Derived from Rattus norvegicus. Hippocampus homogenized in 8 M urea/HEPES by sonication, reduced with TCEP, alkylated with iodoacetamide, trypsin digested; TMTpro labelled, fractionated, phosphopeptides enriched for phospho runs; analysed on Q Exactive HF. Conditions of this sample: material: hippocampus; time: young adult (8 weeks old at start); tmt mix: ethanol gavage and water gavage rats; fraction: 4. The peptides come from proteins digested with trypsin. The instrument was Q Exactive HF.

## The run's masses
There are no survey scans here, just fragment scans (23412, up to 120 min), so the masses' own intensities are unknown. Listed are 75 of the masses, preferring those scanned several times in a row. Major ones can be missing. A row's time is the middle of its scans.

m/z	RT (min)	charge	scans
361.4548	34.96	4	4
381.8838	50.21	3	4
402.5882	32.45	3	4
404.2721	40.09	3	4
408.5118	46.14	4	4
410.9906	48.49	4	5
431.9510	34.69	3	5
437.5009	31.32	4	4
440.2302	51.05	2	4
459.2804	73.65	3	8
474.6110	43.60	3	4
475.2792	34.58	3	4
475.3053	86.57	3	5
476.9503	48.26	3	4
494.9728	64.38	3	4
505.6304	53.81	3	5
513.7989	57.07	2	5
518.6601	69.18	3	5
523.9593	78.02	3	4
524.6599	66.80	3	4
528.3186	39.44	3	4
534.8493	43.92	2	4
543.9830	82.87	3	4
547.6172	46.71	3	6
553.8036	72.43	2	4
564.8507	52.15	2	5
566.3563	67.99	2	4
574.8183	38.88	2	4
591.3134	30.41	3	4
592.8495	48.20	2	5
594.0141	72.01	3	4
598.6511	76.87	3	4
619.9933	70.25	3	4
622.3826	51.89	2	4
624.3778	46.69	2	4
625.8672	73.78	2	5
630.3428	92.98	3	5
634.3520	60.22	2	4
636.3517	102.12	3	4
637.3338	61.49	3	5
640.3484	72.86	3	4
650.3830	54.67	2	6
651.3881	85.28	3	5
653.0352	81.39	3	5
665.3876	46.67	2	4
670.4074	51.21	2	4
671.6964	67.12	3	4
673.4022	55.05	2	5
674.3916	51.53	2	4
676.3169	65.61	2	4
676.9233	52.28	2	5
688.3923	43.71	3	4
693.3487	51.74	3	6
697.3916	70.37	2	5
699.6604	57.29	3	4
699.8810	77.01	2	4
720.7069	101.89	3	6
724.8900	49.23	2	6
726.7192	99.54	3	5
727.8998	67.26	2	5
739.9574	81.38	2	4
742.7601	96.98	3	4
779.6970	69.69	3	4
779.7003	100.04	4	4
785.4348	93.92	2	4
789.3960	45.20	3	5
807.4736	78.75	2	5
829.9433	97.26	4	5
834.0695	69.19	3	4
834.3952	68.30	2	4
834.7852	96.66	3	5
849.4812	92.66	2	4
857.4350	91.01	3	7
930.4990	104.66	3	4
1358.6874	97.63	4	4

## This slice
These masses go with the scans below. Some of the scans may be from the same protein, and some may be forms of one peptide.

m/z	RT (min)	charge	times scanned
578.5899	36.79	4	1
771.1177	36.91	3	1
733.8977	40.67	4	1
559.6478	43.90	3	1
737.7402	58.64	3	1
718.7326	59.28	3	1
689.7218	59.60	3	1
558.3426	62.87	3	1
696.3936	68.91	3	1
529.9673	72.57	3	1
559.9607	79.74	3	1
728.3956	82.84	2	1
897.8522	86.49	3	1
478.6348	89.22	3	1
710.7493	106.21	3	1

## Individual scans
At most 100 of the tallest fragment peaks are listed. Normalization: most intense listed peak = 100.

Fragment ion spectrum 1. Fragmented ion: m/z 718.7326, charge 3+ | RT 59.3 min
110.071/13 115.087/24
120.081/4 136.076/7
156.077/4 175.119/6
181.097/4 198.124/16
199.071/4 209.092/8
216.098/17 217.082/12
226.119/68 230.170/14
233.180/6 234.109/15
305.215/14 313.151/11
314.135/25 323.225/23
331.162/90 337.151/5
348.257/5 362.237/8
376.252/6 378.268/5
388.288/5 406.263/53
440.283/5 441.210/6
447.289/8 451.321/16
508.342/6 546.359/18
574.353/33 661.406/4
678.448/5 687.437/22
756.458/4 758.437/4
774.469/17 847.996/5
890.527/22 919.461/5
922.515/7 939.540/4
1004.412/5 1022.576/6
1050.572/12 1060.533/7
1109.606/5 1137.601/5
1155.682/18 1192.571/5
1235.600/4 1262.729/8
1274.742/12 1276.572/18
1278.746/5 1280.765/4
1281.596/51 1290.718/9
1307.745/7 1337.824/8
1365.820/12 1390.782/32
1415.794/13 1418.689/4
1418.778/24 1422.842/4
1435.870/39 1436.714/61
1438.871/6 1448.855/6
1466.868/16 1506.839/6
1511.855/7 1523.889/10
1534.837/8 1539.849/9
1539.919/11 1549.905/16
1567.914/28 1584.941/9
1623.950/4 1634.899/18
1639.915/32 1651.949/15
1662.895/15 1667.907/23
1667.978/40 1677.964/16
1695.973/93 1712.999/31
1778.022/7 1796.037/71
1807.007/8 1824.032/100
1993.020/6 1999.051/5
Annotated peaks:
- 234.11: y2
- 331.16: y3
- 406.26: b1
- 574.35: b3
- 687.44: b4
- 774.47: b5
- 1155.68: b8
- 1365.82: b10
- 1466.87: b11
- 1567.91: b12
- 1695.97: b13
- 1824.03: b14
- 216.10: y2-H2O
- 217.08: y2-NH3
- 313.15: y3-H2O
- 314.14: y3-NH3
- 441.21: y4-H2O
- 1137.60: y10-H2O
- 756.46: b5-H2O
- 1448.86: b11-H2O
- 1549.91: b12-H2O
- 1677.96: b13-H2O
- 1807.01: b14-NH3
- 378.27: a1
- 546.36: a3
- 1337.82: a10
- 1438.87: a11
- 1539.92: a12
- 1667.98: a13
- 1796.04: a14
- 305.22: intact tag
Candidate sequences:
1. [+304.2071]-TPALSPQRPLTTQQPQS (almost certain)
From: Synapsin-2 (Syn2, Q63537)

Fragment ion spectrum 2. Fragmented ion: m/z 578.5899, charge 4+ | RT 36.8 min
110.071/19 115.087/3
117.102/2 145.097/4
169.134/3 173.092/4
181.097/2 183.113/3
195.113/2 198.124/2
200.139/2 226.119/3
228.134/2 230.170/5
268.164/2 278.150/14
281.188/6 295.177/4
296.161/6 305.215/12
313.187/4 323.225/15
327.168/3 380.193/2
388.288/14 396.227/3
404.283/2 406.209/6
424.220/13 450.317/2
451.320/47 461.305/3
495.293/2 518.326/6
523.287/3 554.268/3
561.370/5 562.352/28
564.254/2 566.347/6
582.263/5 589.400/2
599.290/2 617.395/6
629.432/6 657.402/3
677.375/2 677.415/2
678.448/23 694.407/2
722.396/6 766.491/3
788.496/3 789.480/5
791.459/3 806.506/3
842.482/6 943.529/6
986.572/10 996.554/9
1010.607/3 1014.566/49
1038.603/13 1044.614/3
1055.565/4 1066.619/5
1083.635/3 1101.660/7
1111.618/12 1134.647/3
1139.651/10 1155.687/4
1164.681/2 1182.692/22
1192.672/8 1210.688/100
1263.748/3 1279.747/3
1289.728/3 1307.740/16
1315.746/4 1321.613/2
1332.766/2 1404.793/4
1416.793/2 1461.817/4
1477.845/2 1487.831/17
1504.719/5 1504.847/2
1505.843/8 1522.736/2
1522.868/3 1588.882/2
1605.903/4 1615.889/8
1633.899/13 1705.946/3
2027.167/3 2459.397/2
Annotated peaks:
- 451.32: y1
- 678.45: y3
- 806.51: y4
- 1101.66: y7
- 173.09: b2
- 582.26: b6
- 1014.57: b7
- 1111.62: b8
- 1210.69: b9
- 1307.74: b10
- 1404.79: b11
- 1505.84: b12
- 1633.90: b13
- 561.37: y2-H2O
- 562.35: y2-NH3
- 788.50: y4-H2O
- 789.48: y4-NH3
- 564.25: b6-H2O
- 996.55: b7-H2O
- 1192.67: b9-H2O
- 1289.73: b10-H2O
- 1487.83: b12-H2O
- 1615.89: b13-H2O
- 145.10: a2
- 554.27: a6
- 986.57: a7
- 1182.69: a9
- 1279.75: a10
- 1477.85: a12
- 1605.90: a13
- 195.11: int PP
- 200.14: int QV-CO
- 228.13: int QV
- 278.15: int PPT-H2O
- 296.16: int PPT
- 327.17: int PTQ
- 424.22: int PPTQ
- 523.29: int PPTQV
- 629.43: int K[+304.2071]PV
- 657.40: int SHK[+304.2071]
- 766.49: int HK[+304.2071]PV
- 110.07: immonium H
- 305.22: intact tag
Candidate sequences:
1. ATGQSHK[+304.2071]PVPPTQVQK[+304.2071] (almost certain)
From: Calcium-dependent secretion activator 1 (Cadps, Q62717)

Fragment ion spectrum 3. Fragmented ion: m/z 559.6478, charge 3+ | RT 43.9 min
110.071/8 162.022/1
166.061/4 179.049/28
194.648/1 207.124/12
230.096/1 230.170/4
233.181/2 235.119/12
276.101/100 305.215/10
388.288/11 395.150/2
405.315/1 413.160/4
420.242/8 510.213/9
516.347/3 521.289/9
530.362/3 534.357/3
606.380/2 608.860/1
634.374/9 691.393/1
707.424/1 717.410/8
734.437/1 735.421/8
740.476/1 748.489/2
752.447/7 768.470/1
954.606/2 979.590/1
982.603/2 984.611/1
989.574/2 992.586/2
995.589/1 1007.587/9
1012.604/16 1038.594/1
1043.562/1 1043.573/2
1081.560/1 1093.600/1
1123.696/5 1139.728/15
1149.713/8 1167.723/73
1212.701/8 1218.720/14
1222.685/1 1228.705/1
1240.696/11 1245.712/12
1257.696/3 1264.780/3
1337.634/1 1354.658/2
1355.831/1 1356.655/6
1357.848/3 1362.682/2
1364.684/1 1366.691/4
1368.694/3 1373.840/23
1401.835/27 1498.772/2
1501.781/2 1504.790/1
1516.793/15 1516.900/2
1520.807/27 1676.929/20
Annotated peaks:
- 179.05: y1
- 276.10: y2
- 413.16: y3
- 510.21: y4
- 1043.56: y6
- 1257.70: y8
- 420.24: b1
- 521.29: b2
- 634.37: b3
- 735.42: b4
- 1167.72: b5
- 1264.78: b6
- 1401.84: b7
- 395.15: y3-H2O
- 717.41: b4-H2O
- 1149.71: b5-H2O
- 606.38: a3
- 707.42: a4
- 1139.73: a5
- 1373.84: a7
- 1676.93: prec
- 207.12: int PH-CO
- 235.12: int PH
- 516.35: int TK[+304.2071]-H2O
- 530.36: int K[+304.2071]P
- 534.36: int TK[+304.2071]
- 748.49: int TLTK[+304.2071]
- 768.47: int TK[+304.2071]PH
- 110.07: immonium H
- 305.22: intact tag
Candidate sequences:
1. [+304.2071]-DTLTK[+304.2071]PHPC[+57.0215] (almost certain)
From: Copine-6 (Cpne6, A6KH05)

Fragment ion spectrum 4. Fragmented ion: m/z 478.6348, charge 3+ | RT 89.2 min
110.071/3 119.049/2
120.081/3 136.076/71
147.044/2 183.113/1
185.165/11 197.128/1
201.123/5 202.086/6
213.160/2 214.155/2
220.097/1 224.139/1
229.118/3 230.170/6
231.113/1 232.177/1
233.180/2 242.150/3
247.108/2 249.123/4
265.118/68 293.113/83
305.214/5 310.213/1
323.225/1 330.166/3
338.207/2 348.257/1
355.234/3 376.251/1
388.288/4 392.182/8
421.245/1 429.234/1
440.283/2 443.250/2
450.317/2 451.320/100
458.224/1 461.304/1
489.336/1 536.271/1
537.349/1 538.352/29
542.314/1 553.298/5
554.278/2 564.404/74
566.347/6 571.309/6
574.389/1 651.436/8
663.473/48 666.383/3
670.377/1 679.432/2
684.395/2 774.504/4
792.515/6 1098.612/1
Annotated peaks:
- 451.32: y1
- 538.35: y2
- 651.44: y3
- 242.15: b2
- 355.23: b3
- 571.31: b5
- 684.40: b6
- 224.14: b2-H2O
- 338.21: b3-NH3
- 553.30: b5-H2O
- 554.28: b5-NH3
- 666.38: b6-H2O
- 214.16: a2
- 330.17: int ITD
- 429.23: int TDLV
- 443.25: int LITD
- 305.21: intact tag
Candidate sequences:
1. QLITDLVISK[+304.2071] (almost certain)
From: Synapsin-2 (Syn2, Q63537)

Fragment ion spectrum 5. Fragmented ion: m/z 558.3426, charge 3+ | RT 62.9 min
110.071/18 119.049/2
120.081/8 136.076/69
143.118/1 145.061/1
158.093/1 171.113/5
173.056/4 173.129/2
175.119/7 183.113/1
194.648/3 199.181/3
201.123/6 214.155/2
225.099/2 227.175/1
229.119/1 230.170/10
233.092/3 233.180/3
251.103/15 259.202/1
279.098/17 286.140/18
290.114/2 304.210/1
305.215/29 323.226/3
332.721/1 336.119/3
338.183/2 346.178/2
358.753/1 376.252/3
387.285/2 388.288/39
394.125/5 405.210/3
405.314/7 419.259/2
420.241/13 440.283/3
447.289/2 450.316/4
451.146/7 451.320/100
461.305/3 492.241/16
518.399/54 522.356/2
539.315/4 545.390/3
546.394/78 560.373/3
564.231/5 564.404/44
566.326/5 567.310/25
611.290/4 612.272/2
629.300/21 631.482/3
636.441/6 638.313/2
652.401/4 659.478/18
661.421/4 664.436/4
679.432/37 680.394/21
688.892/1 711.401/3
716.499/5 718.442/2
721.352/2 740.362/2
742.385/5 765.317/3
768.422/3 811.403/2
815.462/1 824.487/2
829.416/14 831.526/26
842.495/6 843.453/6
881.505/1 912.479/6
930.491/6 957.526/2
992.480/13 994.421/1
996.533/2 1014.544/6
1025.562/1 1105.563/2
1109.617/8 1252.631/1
Annotated peaks:
- 451.32: y1
- 564.40: y2
- 679.43: y3
- 842.50: y4
- 957.53: y5
- 1014.54: y6
- 546.39: b2
- 659.48: b3
- 716.50: b4
- 358.75: b4^2+
- 831.53: b5
- 1109.62: b7
- 661.42: y3-H2O
- 824.49: y4-H2O
- 996.53: y6-H2O
- 405.31: a1
- 518.40: a2
- 631.48: a3
- 143.12: int LG-CO
- 145.06: int GD-CO
- 171.11: int LG
- 173.06: int GD
- 199.18: int IL-CO
- 201.12: int DI-CO
- 227.18: int IL
- 229.12: int DI
- 251.10: int DY-CO
- 279.10: int DY
- 286.14: int LGD
- 336.12: int GDY
- 394.13: int DYD
- 451.15: int GDYD
- 136.08: immonium Y
- 305.22: intact tag
Candidate sequences:
1. K[+304.2071]ILGDYDIK[+304.2071] (highly likely)
From: Synapsin-2 (Syn2, Q63537)

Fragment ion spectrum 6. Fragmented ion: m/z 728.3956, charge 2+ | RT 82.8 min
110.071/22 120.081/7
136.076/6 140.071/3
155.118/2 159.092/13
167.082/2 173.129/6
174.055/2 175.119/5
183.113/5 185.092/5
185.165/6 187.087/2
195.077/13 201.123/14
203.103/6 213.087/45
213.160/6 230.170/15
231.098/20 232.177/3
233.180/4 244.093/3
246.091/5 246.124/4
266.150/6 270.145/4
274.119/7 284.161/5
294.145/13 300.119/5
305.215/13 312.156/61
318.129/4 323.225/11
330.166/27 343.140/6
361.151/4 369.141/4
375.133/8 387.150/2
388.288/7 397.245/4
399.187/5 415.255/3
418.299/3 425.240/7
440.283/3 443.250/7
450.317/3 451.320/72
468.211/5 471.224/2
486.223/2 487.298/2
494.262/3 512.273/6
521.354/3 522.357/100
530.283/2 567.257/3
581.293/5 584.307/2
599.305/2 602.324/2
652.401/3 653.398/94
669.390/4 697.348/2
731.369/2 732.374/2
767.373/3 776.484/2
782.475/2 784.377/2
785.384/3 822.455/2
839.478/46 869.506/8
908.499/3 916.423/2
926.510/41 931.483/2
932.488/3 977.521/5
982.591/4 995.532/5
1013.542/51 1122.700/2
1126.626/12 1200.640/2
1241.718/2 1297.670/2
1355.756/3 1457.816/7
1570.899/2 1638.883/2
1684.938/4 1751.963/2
Annotated peaks:
- 451.32: y1
- 522.36: y2
- 653.40: y3
- 839.48: y4
- 926.51: y5
- 1013.54: y6
- 1126.63: y7
- 231.10: b2
- 330.17: b3
- 443.25: b4
- 530.28: b5
- 822.46: y4-NH3
- 908.50: y5-H2O
- 995.53: y6-H2O
- 213.09: b2-H2O
- 312.16: b3-H2O
- 425.24: b4-H2O
- 512.27: b5-H2O
- 599.31: b6-H2O
- 785.38: b7-H2O
- 916.42: b8-H2O
- 203.10: a2
- 415.26: a4
- 173.13: int TV-CO
- 183.11: int TV-H2O
- 185.17: int VL-CO
- 201.12: int TV
- 213.16: int VL
- 246.12: int SW-CO
- 274.12: int SW
- 318.13: int WM
- 343.14: int SSW-H2O
- 361.15: int SSW
- 159.09: immonium W
- 305.22: intact tag
Candidate sequences:
1. ETVLSSWMAK[+304.2071] (almost certain)
From: Calcium-dependent secretion activator 1 (Cadps, Q62717)

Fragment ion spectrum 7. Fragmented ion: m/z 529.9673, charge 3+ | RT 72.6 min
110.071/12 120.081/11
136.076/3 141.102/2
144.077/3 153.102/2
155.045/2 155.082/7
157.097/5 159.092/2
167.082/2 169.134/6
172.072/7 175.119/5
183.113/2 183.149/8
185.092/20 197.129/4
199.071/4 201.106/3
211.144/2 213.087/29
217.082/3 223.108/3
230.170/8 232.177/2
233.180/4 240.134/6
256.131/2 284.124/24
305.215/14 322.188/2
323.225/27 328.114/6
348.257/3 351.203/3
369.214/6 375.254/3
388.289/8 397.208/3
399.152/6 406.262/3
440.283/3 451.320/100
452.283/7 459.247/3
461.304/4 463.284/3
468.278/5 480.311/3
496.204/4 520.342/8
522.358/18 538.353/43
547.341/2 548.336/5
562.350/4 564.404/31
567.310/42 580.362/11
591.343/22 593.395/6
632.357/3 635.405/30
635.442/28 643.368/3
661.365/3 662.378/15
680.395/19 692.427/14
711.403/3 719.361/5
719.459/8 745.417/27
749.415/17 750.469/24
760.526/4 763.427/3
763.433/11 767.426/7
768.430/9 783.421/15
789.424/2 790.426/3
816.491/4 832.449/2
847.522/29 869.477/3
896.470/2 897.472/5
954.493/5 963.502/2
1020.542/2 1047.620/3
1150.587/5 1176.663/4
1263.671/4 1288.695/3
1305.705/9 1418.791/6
Annotated peaks:
- 451.32: y1
- 538.35: y2
- 635.41: y3
- 692.43: y4
- 452.28: b1
- 567.31: b2
- 680.40: b3
- 767.43: b4
- 896.47: b5
- 520.34: y2-H2O
- 662.38: b3-H2O
- 749.42: b4-H2O
- 284.12: int EGP
- 120.08: immonium F
- 305.22: intact tag
Candidate sequences:
1. [+304.2071]-FDLSEGPSK[+304.2071] (almost certain)
From: F-BAR domain only protein 2 (Fcho2, D3ZYR1)

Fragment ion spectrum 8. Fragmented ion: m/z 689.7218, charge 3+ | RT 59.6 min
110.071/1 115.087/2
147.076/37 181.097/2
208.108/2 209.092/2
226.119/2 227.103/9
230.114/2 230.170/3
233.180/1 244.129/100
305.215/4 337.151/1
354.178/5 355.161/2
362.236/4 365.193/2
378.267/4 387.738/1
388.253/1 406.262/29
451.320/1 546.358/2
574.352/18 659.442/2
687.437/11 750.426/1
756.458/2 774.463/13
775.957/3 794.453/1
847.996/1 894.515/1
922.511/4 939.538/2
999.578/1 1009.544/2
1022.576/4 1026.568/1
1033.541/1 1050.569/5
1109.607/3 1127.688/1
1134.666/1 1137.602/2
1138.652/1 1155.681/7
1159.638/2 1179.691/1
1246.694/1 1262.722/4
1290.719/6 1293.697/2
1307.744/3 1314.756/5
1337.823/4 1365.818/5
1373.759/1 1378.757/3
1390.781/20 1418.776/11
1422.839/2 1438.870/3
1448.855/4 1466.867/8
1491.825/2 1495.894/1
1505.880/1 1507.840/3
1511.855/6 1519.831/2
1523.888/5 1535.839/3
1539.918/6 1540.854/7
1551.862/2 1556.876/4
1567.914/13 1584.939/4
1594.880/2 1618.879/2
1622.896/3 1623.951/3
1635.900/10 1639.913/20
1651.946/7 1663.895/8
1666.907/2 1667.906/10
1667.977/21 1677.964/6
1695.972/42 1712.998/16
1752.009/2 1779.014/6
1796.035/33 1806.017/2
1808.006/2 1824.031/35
Compared with scan 1, this peptide measures about 87.03 Da lighter. The peaks in common include scan 1's b4, b5, b8, b10, b11, b12, b13 and b14. Moved by the same mass: that scan's y2 to 147.08 (y1 here), y3 to 244.13 (y2 here).
Annotated peaks:
- 147.08: y1
- 244.13: y2
- 1293.70: y11
- 406.26: b1
- 574.35: b3
- 687.44: b4
- 774.46: b5
- 999.58: b7
- 1155.68: b8
- 1365.82: b10
- 1466.87: b11
- 1567.91: b12
- 1695.97: b13
- 1824.03: b14
- 226.12: y2-H2O
- 227.10: y2-NH3
- 354.18: y3-H2O
- 355.16: y3-NH3
- 1050.57: y9-H2O
- 756.46: b5-H2O
- 1138.65: b8-NH3
- 1448.86: b11-H2O
- 1677.96: b13-H2O
- 1806.02: b14-H2O
- 378.27: a1
- 546.36: a3
- 659.44: a4
- 1127.69: a8
- 1337.82: a10
- 1438.87: a11
- 1539.92: a12
- 1667.98: a13
- 1796.04: a14
- 230.11: int TQ
- 305.22: intact tag
Candidate sequences:
1. [+304.2071]-TPALSPQRPLTTQQPQ (almost certain)
From: Synapsin-2 (Syn2, Q63537)

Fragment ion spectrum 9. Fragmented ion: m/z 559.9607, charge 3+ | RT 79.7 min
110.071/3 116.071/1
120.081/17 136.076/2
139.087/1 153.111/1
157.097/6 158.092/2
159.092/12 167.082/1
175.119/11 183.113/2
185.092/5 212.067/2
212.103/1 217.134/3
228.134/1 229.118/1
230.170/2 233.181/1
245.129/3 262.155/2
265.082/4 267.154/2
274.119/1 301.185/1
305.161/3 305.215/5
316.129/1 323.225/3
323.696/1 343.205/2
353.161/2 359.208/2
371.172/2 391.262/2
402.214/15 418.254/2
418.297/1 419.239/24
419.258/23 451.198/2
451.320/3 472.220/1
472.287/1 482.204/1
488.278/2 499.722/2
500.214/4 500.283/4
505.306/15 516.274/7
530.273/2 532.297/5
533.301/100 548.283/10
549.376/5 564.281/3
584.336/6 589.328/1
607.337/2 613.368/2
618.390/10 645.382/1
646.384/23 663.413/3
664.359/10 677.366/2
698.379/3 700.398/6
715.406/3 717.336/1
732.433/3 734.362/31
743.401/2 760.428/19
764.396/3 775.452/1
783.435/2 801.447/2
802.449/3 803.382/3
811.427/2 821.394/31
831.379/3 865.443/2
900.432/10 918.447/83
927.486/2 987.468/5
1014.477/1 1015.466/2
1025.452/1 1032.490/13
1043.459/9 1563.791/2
Annotated peaks:
- 175.12: y1
- 419.24: y3
- 548.28: y4
- 734.36: y5
- 821.39: y6
- 918.45: y7
- 1032.49: y8
- 419.26: b1
- 533.30: b2
- 646.38: b3
- 760.43: b4
- 158.09: y1-NH3
- 305.16: y2-NH3
- 402.21: y3-NH3
- 530.27: y4-H2O
- 717.34: y5-NH3
- 803.38: y6-H2O
- 900.43: y7-H2O
- 1014.48: y8-H2O
- 1015.47: y8-NH3
- 564.28: y9-H2O^2+
- 516.27: b2-NH3
- 743.40: b4-NH3
- 927.49: b6-NH3
- 391.26: a1
- 505.31: a2
- 618.39: a3
- 732.43: a4
- 157.10: int PS-CO
- 167.08: int PS-H2O
- 185.09: int PS
- 212.10: int NP
- 217.13: int PF-CO
- 228.13: int NL
- 245.13: int PF
- 274.12: int SW
- 316.13: int WE
- 353.16: int PSW-H2O
- 371.17: int PSW
- 500.21: int PSWE
- 120.08: immonium F
- 159.09: immonium W
- 305.22: intact tag
Candidate sequences:
1. [+304.2071]-NNLNPSWEPFR (almost certain)
From: Copine-6 (Cpne6, A6KH05)

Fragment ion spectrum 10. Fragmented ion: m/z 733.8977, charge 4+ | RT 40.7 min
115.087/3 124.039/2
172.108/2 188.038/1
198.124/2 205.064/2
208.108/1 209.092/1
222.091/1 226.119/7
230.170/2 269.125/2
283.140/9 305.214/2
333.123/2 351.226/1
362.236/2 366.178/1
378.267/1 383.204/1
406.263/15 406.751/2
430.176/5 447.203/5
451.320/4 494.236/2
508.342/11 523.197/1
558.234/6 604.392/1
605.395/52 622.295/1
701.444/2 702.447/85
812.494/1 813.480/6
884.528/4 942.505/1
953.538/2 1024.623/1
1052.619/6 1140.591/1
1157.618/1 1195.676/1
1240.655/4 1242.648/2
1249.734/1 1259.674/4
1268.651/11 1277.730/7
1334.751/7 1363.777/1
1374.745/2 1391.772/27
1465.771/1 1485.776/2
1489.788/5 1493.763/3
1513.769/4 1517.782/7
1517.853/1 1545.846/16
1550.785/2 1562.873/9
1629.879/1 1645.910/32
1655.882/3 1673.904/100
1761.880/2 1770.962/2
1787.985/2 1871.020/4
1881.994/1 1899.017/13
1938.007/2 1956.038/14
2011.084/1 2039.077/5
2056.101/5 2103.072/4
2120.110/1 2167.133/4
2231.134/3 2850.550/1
Annotated peaks:
- 451.32: y1
- 508.34: y2
- 605.40: y3
- 702.45: y4
- 1259.67: y9
- 406.26: b1
- 884.53: b5
- 1052.62: b7
- 1277.73: b9
- 1334.75: b10
- 1391.77: b11
- 1545.85: b13
- 1673.90: b14
- 1770.96: b15
- 1899.02: b16
- 1956.04: b17
- 2103.07: b18
- 2231.13: b19
- 813.48: y5-NH3
- 1195.68: y9-CH4SO
- 1242.65: y9-NH3
- 1374.75: b11-NH3
- 1881.99: b16-NH3
- 2039.08: b18-CH4SO
- 2167.13: b19-CH4SO
- 378.27: a1
- 1024.62: a7
- 1249.73: a9
- 1363.78: a11
- 1517.85: a13
- 1645.91: a14
- 1871.02: a16
- 198.12: int PQ-CO
- 205.06: int GM[+15.9949]
- 226.12: int PQ
- 269.13: int GGPG
- 283.14: int PQG
- 333.12: int QGM[+15.9949]
- 430.18: int PQGM[+15.9949]
- 494.24: int PQGGPG
- 558.23: int PQGM[+15.9949]Q
- 305.21: intact tag
Candidate sequences:
1. [+304.2071]-TPPQRPAPQGGPGQPQGM[+15.9949]QPPGK[+304.2071] (almost certain)
From: Synapsin-2 (Syn2, Q63537)

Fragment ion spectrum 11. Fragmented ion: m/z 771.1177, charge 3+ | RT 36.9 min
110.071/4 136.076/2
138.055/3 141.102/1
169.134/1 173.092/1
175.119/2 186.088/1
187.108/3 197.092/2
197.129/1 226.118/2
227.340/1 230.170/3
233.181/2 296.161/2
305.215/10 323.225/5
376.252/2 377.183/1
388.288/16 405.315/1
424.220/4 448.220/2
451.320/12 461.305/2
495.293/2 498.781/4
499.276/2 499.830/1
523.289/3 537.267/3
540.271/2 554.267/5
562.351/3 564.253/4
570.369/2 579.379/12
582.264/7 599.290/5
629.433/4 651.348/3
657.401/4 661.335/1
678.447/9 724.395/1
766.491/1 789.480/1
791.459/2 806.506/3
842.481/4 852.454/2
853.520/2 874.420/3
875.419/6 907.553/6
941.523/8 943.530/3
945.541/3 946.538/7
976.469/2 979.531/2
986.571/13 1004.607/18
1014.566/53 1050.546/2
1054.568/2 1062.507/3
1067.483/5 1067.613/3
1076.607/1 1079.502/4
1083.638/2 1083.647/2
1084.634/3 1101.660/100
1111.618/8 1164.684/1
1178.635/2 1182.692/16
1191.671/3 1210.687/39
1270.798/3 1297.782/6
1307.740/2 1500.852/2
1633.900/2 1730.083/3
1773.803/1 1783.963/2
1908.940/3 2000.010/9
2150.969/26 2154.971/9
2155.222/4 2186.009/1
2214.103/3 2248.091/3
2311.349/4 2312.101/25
The same neutral mass as scan 2, in a different charge state and at about the same time. The peaks in common include that scan's b8, b9, b10, b13, y1, y3, y4 and y7.
Annotated peaks:
- 451.32: y1
- 579.38: y2
- 678.45: y3
- 806.51: y4
- 907.55: y5
- 1004.61: y6
- 1101.66: y7
- 1297.78: y9
- 1730.08: y10
- 173.09: b2
- 582.26: b6
- 1014.57: b7
- 1111.62: b8
- 1210.69: b9
- 1307.74: b10
- 1633.90: b13
- 562.35: y2-NH3
- 789.48: y4-NH3
- 1083.65: y7-H2O
- 1084.63: y7-NH3
- 564.25: b6-H2O
- 498.78: b7-H2O^2+
- 499.28: b7-NH3^2+
- 554.27: a6
- 986.57: a7
- 1182.69: a9
- 2311.35: prec
- 169.13: int PV-CO
- 186.09: int GQ
- 197.13: int PV
- 296.16: int PPT
- 424.22: int PPTQ
- 523.29: int PPTQV
- 570.37: int HK[+304.2071]
- 629.43: int K[+304.2071]PV
- 651.35: int PPTQVQ
- 657.40: int SHK[+304.2071]
- 766.49: int HK[+304.2071]PV
- 110.07: immonium H
- 305.22: intact tag
Candidate sequences:
1. ATGQSHK[+304.2071]PVPPTQVQK[+304.2071] (almost certain)
From: Calcium-dependent secretion activator 1 (Cadps, Q62717)

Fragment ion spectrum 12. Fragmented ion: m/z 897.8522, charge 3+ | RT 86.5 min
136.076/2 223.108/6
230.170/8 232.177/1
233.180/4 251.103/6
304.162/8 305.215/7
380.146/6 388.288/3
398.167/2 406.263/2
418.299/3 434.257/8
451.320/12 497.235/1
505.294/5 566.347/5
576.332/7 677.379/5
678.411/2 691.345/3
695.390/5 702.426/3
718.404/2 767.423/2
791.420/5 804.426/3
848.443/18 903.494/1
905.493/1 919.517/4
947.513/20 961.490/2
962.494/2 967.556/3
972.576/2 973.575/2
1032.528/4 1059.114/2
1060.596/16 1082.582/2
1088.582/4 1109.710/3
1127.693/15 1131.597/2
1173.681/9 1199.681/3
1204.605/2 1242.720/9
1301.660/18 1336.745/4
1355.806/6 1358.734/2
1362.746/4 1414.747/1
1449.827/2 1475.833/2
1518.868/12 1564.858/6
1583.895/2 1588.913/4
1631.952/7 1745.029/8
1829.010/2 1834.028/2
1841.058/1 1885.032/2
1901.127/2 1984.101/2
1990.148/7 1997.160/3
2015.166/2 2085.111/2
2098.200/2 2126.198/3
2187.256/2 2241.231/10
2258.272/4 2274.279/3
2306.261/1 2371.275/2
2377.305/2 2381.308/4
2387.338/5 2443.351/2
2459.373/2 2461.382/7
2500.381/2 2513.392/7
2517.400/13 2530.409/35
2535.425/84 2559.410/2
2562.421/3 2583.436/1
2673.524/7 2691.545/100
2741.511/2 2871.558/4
Annotated peaks:
- 451.32: y1
- 566.35: y2
- 695.39: y3
- 1127.69: y4
- 1242.72: y5
- 1355.81: y6
- 678.41: y6^2+
- 1518.87: y7
- 1631.95: y8
- 1745.03: y9
- 1901.13: y11
- 2015.17: y12
- 2187.26: y14
- 2258.27: y15
- 434.26: b1
- 505.29: b2
- 576.33: b3
- 677.38: b4
- 791.42: b5
- 848.44: b6
- 947.51: b7
- 1060.60: b8
- 1173.68: b9
- 1336.75: b10
- 1449.83: b11
- 1564.86: b12
- 1997.16: b13
- 2126.20: b14
- 2241.23: b15
- 2098.20: y13-H2O
- 406.26: a1
- 919.52: a7
- 2691.55: prec
- 136.08: immonium Y
- 305.22: intact tag
Candidate sequences:
1. [+304.2071]-EAATNGVLLYLDK[+304.2071]EDK[+304.2071] (almost certain)
From: Similar to cerebellin 4 (Cbln4, A6KKW1)

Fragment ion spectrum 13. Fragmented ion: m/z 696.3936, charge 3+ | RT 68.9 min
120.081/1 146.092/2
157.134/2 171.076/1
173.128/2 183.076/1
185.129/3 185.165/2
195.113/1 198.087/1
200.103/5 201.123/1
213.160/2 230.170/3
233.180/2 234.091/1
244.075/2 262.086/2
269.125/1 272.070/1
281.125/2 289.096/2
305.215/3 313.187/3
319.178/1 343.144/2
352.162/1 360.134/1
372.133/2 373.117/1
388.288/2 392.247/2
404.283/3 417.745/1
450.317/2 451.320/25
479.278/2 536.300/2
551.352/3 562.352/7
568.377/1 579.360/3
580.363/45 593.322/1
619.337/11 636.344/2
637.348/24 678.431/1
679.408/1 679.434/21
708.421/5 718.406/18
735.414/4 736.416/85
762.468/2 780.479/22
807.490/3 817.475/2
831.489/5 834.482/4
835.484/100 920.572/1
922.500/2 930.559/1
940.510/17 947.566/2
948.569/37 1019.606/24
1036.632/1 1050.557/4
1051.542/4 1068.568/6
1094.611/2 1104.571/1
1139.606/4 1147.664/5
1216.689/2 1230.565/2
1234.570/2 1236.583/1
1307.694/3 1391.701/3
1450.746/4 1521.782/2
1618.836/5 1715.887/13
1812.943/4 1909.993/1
Annotated peaks:
- 451.32: y1
- 580.36: y2
- 679.43: y3
- 780.48: y4
- 940.51: y5
- 1068.57: y6
- 1139.61: y7
- 392.25: b1
- 479.28: b2
- 536.30: b3
- 637.35: b4
- 736.42: b5
- 835.48: b6
- 948.57: b7
- 1019.61: b8
- 1147.66: b9
- 1307.69: b10
- 562.35: y2-H2O
- 762.47: y4-H2O
- 922.50: y5-H2O
- 1050.56: y6-H2O
- 1051.54: y6-NH3
- 619.34: b4-H2O
- 718.41: b5-H2O
- 817.48: b6-H2O
- 930.56: b7-H2O
- 1618.84: b13-H2O
- 708.42: a5
- 807.49: a6
- 920.57: a7
- 157.13: int LA-CO
- 173.13: int TV-CO
- 185.13: int LA
- 185.17: int VL-CO
- 200.10: int AQ
- 201.12: int TV
- 213.16: int VL
- 234.09: int C[+57.0215]T-CO
- 244.08: int C[+57.0215]T-H2O
- 262.09: int C[+57.0215]T
- 289.10: int QC[+57.0215]
- 313.19: int LAQ
- 360.13: int AQC[+57.0215]
- 305.22: intact tag
Candidate sequences:
1. [+304.2071]-SSGTVVLAQC[+57.0215]TVEK[+304.2071] (almost certain)
From: Copine-6 (Cpne6, A6KH05)

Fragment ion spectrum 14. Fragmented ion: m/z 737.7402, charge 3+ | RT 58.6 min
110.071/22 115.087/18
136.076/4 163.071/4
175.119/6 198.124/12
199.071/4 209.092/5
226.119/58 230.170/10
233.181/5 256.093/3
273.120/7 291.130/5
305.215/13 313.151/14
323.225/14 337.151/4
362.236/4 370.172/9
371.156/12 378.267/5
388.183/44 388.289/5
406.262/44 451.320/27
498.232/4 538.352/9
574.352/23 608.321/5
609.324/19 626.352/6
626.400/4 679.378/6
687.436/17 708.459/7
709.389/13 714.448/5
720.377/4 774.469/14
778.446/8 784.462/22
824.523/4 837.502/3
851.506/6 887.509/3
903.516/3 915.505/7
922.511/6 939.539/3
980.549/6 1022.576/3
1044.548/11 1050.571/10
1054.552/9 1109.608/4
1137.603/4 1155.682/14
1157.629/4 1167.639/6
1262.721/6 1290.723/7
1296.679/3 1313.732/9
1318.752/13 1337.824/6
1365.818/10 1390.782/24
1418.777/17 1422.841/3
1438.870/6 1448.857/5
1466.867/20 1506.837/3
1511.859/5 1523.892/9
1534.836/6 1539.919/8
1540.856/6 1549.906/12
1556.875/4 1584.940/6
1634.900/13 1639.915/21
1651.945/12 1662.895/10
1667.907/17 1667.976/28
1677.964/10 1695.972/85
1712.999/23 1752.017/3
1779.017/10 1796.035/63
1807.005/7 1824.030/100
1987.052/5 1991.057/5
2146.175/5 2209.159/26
Against scan 1, the neutral mass is about 57.02 Da heavier. Shared peaks include that scan's b3, b4, b5, b8, b10, b11, b13 and b14. Moved by the same mass: that scan's y2 to 291.13 (y3 here), y3 to 388.18 (y4 here).
Annotated peaks:
- 163.07: y2
- 291.13: y3
- 388.18: y4
- 406.26: b1
- 574.35: b3
- 687.44: b4
- 774.47: b5
- 1155.68: b8
- 1365.82: b10
- 1466.87: b11
- 784.46: b12^2+
- 1695.97: b13
- 1824.03: b14
- 273.12: y3-H2O
- 370.17: y4-H2O
- 371.16: y4-NH3
- 498.23: y5-H2O
- 1448.86: b11-H2O
- 1549.91: b12-H2O
- 1677.96: b13-H2O
- 1807.01: b14-NH3
- 903.52: b14-H2O^2+
- 378.27: a1
- 1337.82: a10
- 1438.87: a11
- 1667.98: a13
- 1796.04: a14
- 313.15: int SPQ
- 305.22: intact tag
Candidate sequences:
1. [+304.2071]-TPALSPQRPLTTQQPQSG (almost certain)
From: Synapsin-2 (Syn2, Q63537)

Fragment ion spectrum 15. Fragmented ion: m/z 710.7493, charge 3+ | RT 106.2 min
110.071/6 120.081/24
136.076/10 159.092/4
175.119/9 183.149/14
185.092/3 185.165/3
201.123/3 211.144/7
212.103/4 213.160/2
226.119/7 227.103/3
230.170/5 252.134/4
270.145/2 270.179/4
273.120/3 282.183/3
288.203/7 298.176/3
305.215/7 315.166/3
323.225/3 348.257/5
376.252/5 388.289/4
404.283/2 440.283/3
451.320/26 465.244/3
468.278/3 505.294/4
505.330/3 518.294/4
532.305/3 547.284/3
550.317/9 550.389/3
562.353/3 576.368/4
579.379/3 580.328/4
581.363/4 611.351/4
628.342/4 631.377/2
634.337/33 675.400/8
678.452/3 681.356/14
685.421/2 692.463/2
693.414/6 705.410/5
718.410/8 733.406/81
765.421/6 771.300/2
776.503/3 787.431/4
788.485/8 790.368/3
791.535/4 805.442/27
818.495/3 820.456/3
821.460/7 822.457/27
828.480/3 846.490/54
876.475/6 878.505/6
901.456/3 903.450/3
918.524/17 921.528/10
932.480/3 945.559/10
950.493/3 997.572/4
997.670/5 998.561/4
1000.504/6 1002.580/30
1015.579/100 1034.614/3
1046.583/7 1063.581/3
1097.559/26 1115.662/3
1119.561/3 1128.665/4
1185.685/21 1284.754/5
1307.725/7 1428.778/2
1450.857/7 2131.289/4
Annotated peaks:
- 175.12: y1
- 288.20: y2
- 518.29: y4
- 631.38: y5
- 718.41: y6
- 805.44: y7
- 918.52: y8
- 1015.58: y9
- 1128.67: y10
- 1185.69: y11
- 1284.75: y12
- 376.25: b1
- 505.29: b2
- 634.34: b3
- 733.41: b4
- 846.49: b5
- 945.56: b6
- 1002.58: b7
- 1115.66: b8
- 787.43: y7-H2O
- 997.57: y9-H2O
- 998.56: y9-NH3
- 828.48: b5-H2O
- 348.26: a1
- 705.41: a4
- 818.50: a5
- 183.15: int LP-CO
- 185.17: int VL-CO
- 201.12: int LS
- 211.14: int LP
- 213.16: int VL
- 270.18: int LVG
- 298.18: int PLS
- 305.22: intact tag
Candidate sequences:
1. [+304.2071]-AEEVLVGLPLSSITEIR (almost certain)
From: Synaptosomal-associated protein 47 (Snap47, Q6P6S0)

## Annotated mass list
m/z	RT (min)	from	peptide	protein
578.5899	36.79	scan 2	ATGQSHK[+304.2071]PVPPTQVQK[+304.2071]	Cadps
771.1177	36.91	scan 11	ATGQSHK[+304.2071]PVPPTQVQK[+304.2071]	Cadps
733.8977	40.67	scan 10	[+304.2071]-TPPQRPAPQGGPGQPQGM[+15.9949]QPPGK[+304.2071]	Syn2
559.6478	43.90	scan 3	[+304.2071]-DTLTK[+304.2071]PHPC[+57.0215]	Cpne6
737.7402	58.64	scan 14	[+304.2071]-TPALSPQRPLTTQQPQSG	Syn2
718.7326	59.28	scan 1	[+304.2071]-TPALSPQRPLTTQQPQS	Syn2
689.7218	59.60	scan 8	[+304.2071]-TPALSPQRPLTTQQPQ	Syn2
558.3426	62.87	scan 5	K[+304.2071]ILGDYDIK[+304.2071]	Syn2
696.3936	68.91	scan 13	[+304.2071]-SSGTVVLAQC[+57.0215]TVEK[+304.2071]	Cpne6
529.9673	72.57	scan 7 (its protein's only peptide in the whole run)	[+304.2071]-FDLSEGPSK[+304.2071]	Fcho2 (rests on one peptide)
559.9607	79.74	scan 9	[+304.2071]-NNLNPSWEPFR	Cpne6
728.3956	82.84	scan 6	ETVLSSWMAK[+304.2071]	Cadps
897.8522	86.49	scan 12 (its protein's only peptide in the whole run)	[+304.2071]-EAATNGVLLYLDK[+304.2071]EDK[+304.2071]	Cbln4 (rests on one peptide)
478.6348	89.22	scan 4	QLITDLVISK[+304.2071]	Syn2
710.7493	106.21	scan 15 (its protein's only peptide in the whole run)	[+304.2071]-AEEVLVGLPLSSITEIR	Snap47 (rests on one peptide)

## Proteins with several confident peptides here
- Scans 1, 4, 5, 8, 10 and 14: 6 peptides of Synapsin-2 (Syn2, Q63537). These scans cover residues 135-143, 405-414, 422-439 and 449-471 of its 586 residues.
- Scans 2, 6 and 11: 2 peptides of Calcium-dependent secretion activator 1 (Cadps, Q62717). These scans cover residues 229-238 and 620-635 of its 1289 residues.
- Scans 3, 9 and 13: 3 peptides of Copine-6 (Cpne6, A6KH05). These scans cover residues 35-43, 198-208 and 278-291 of its 557 residues.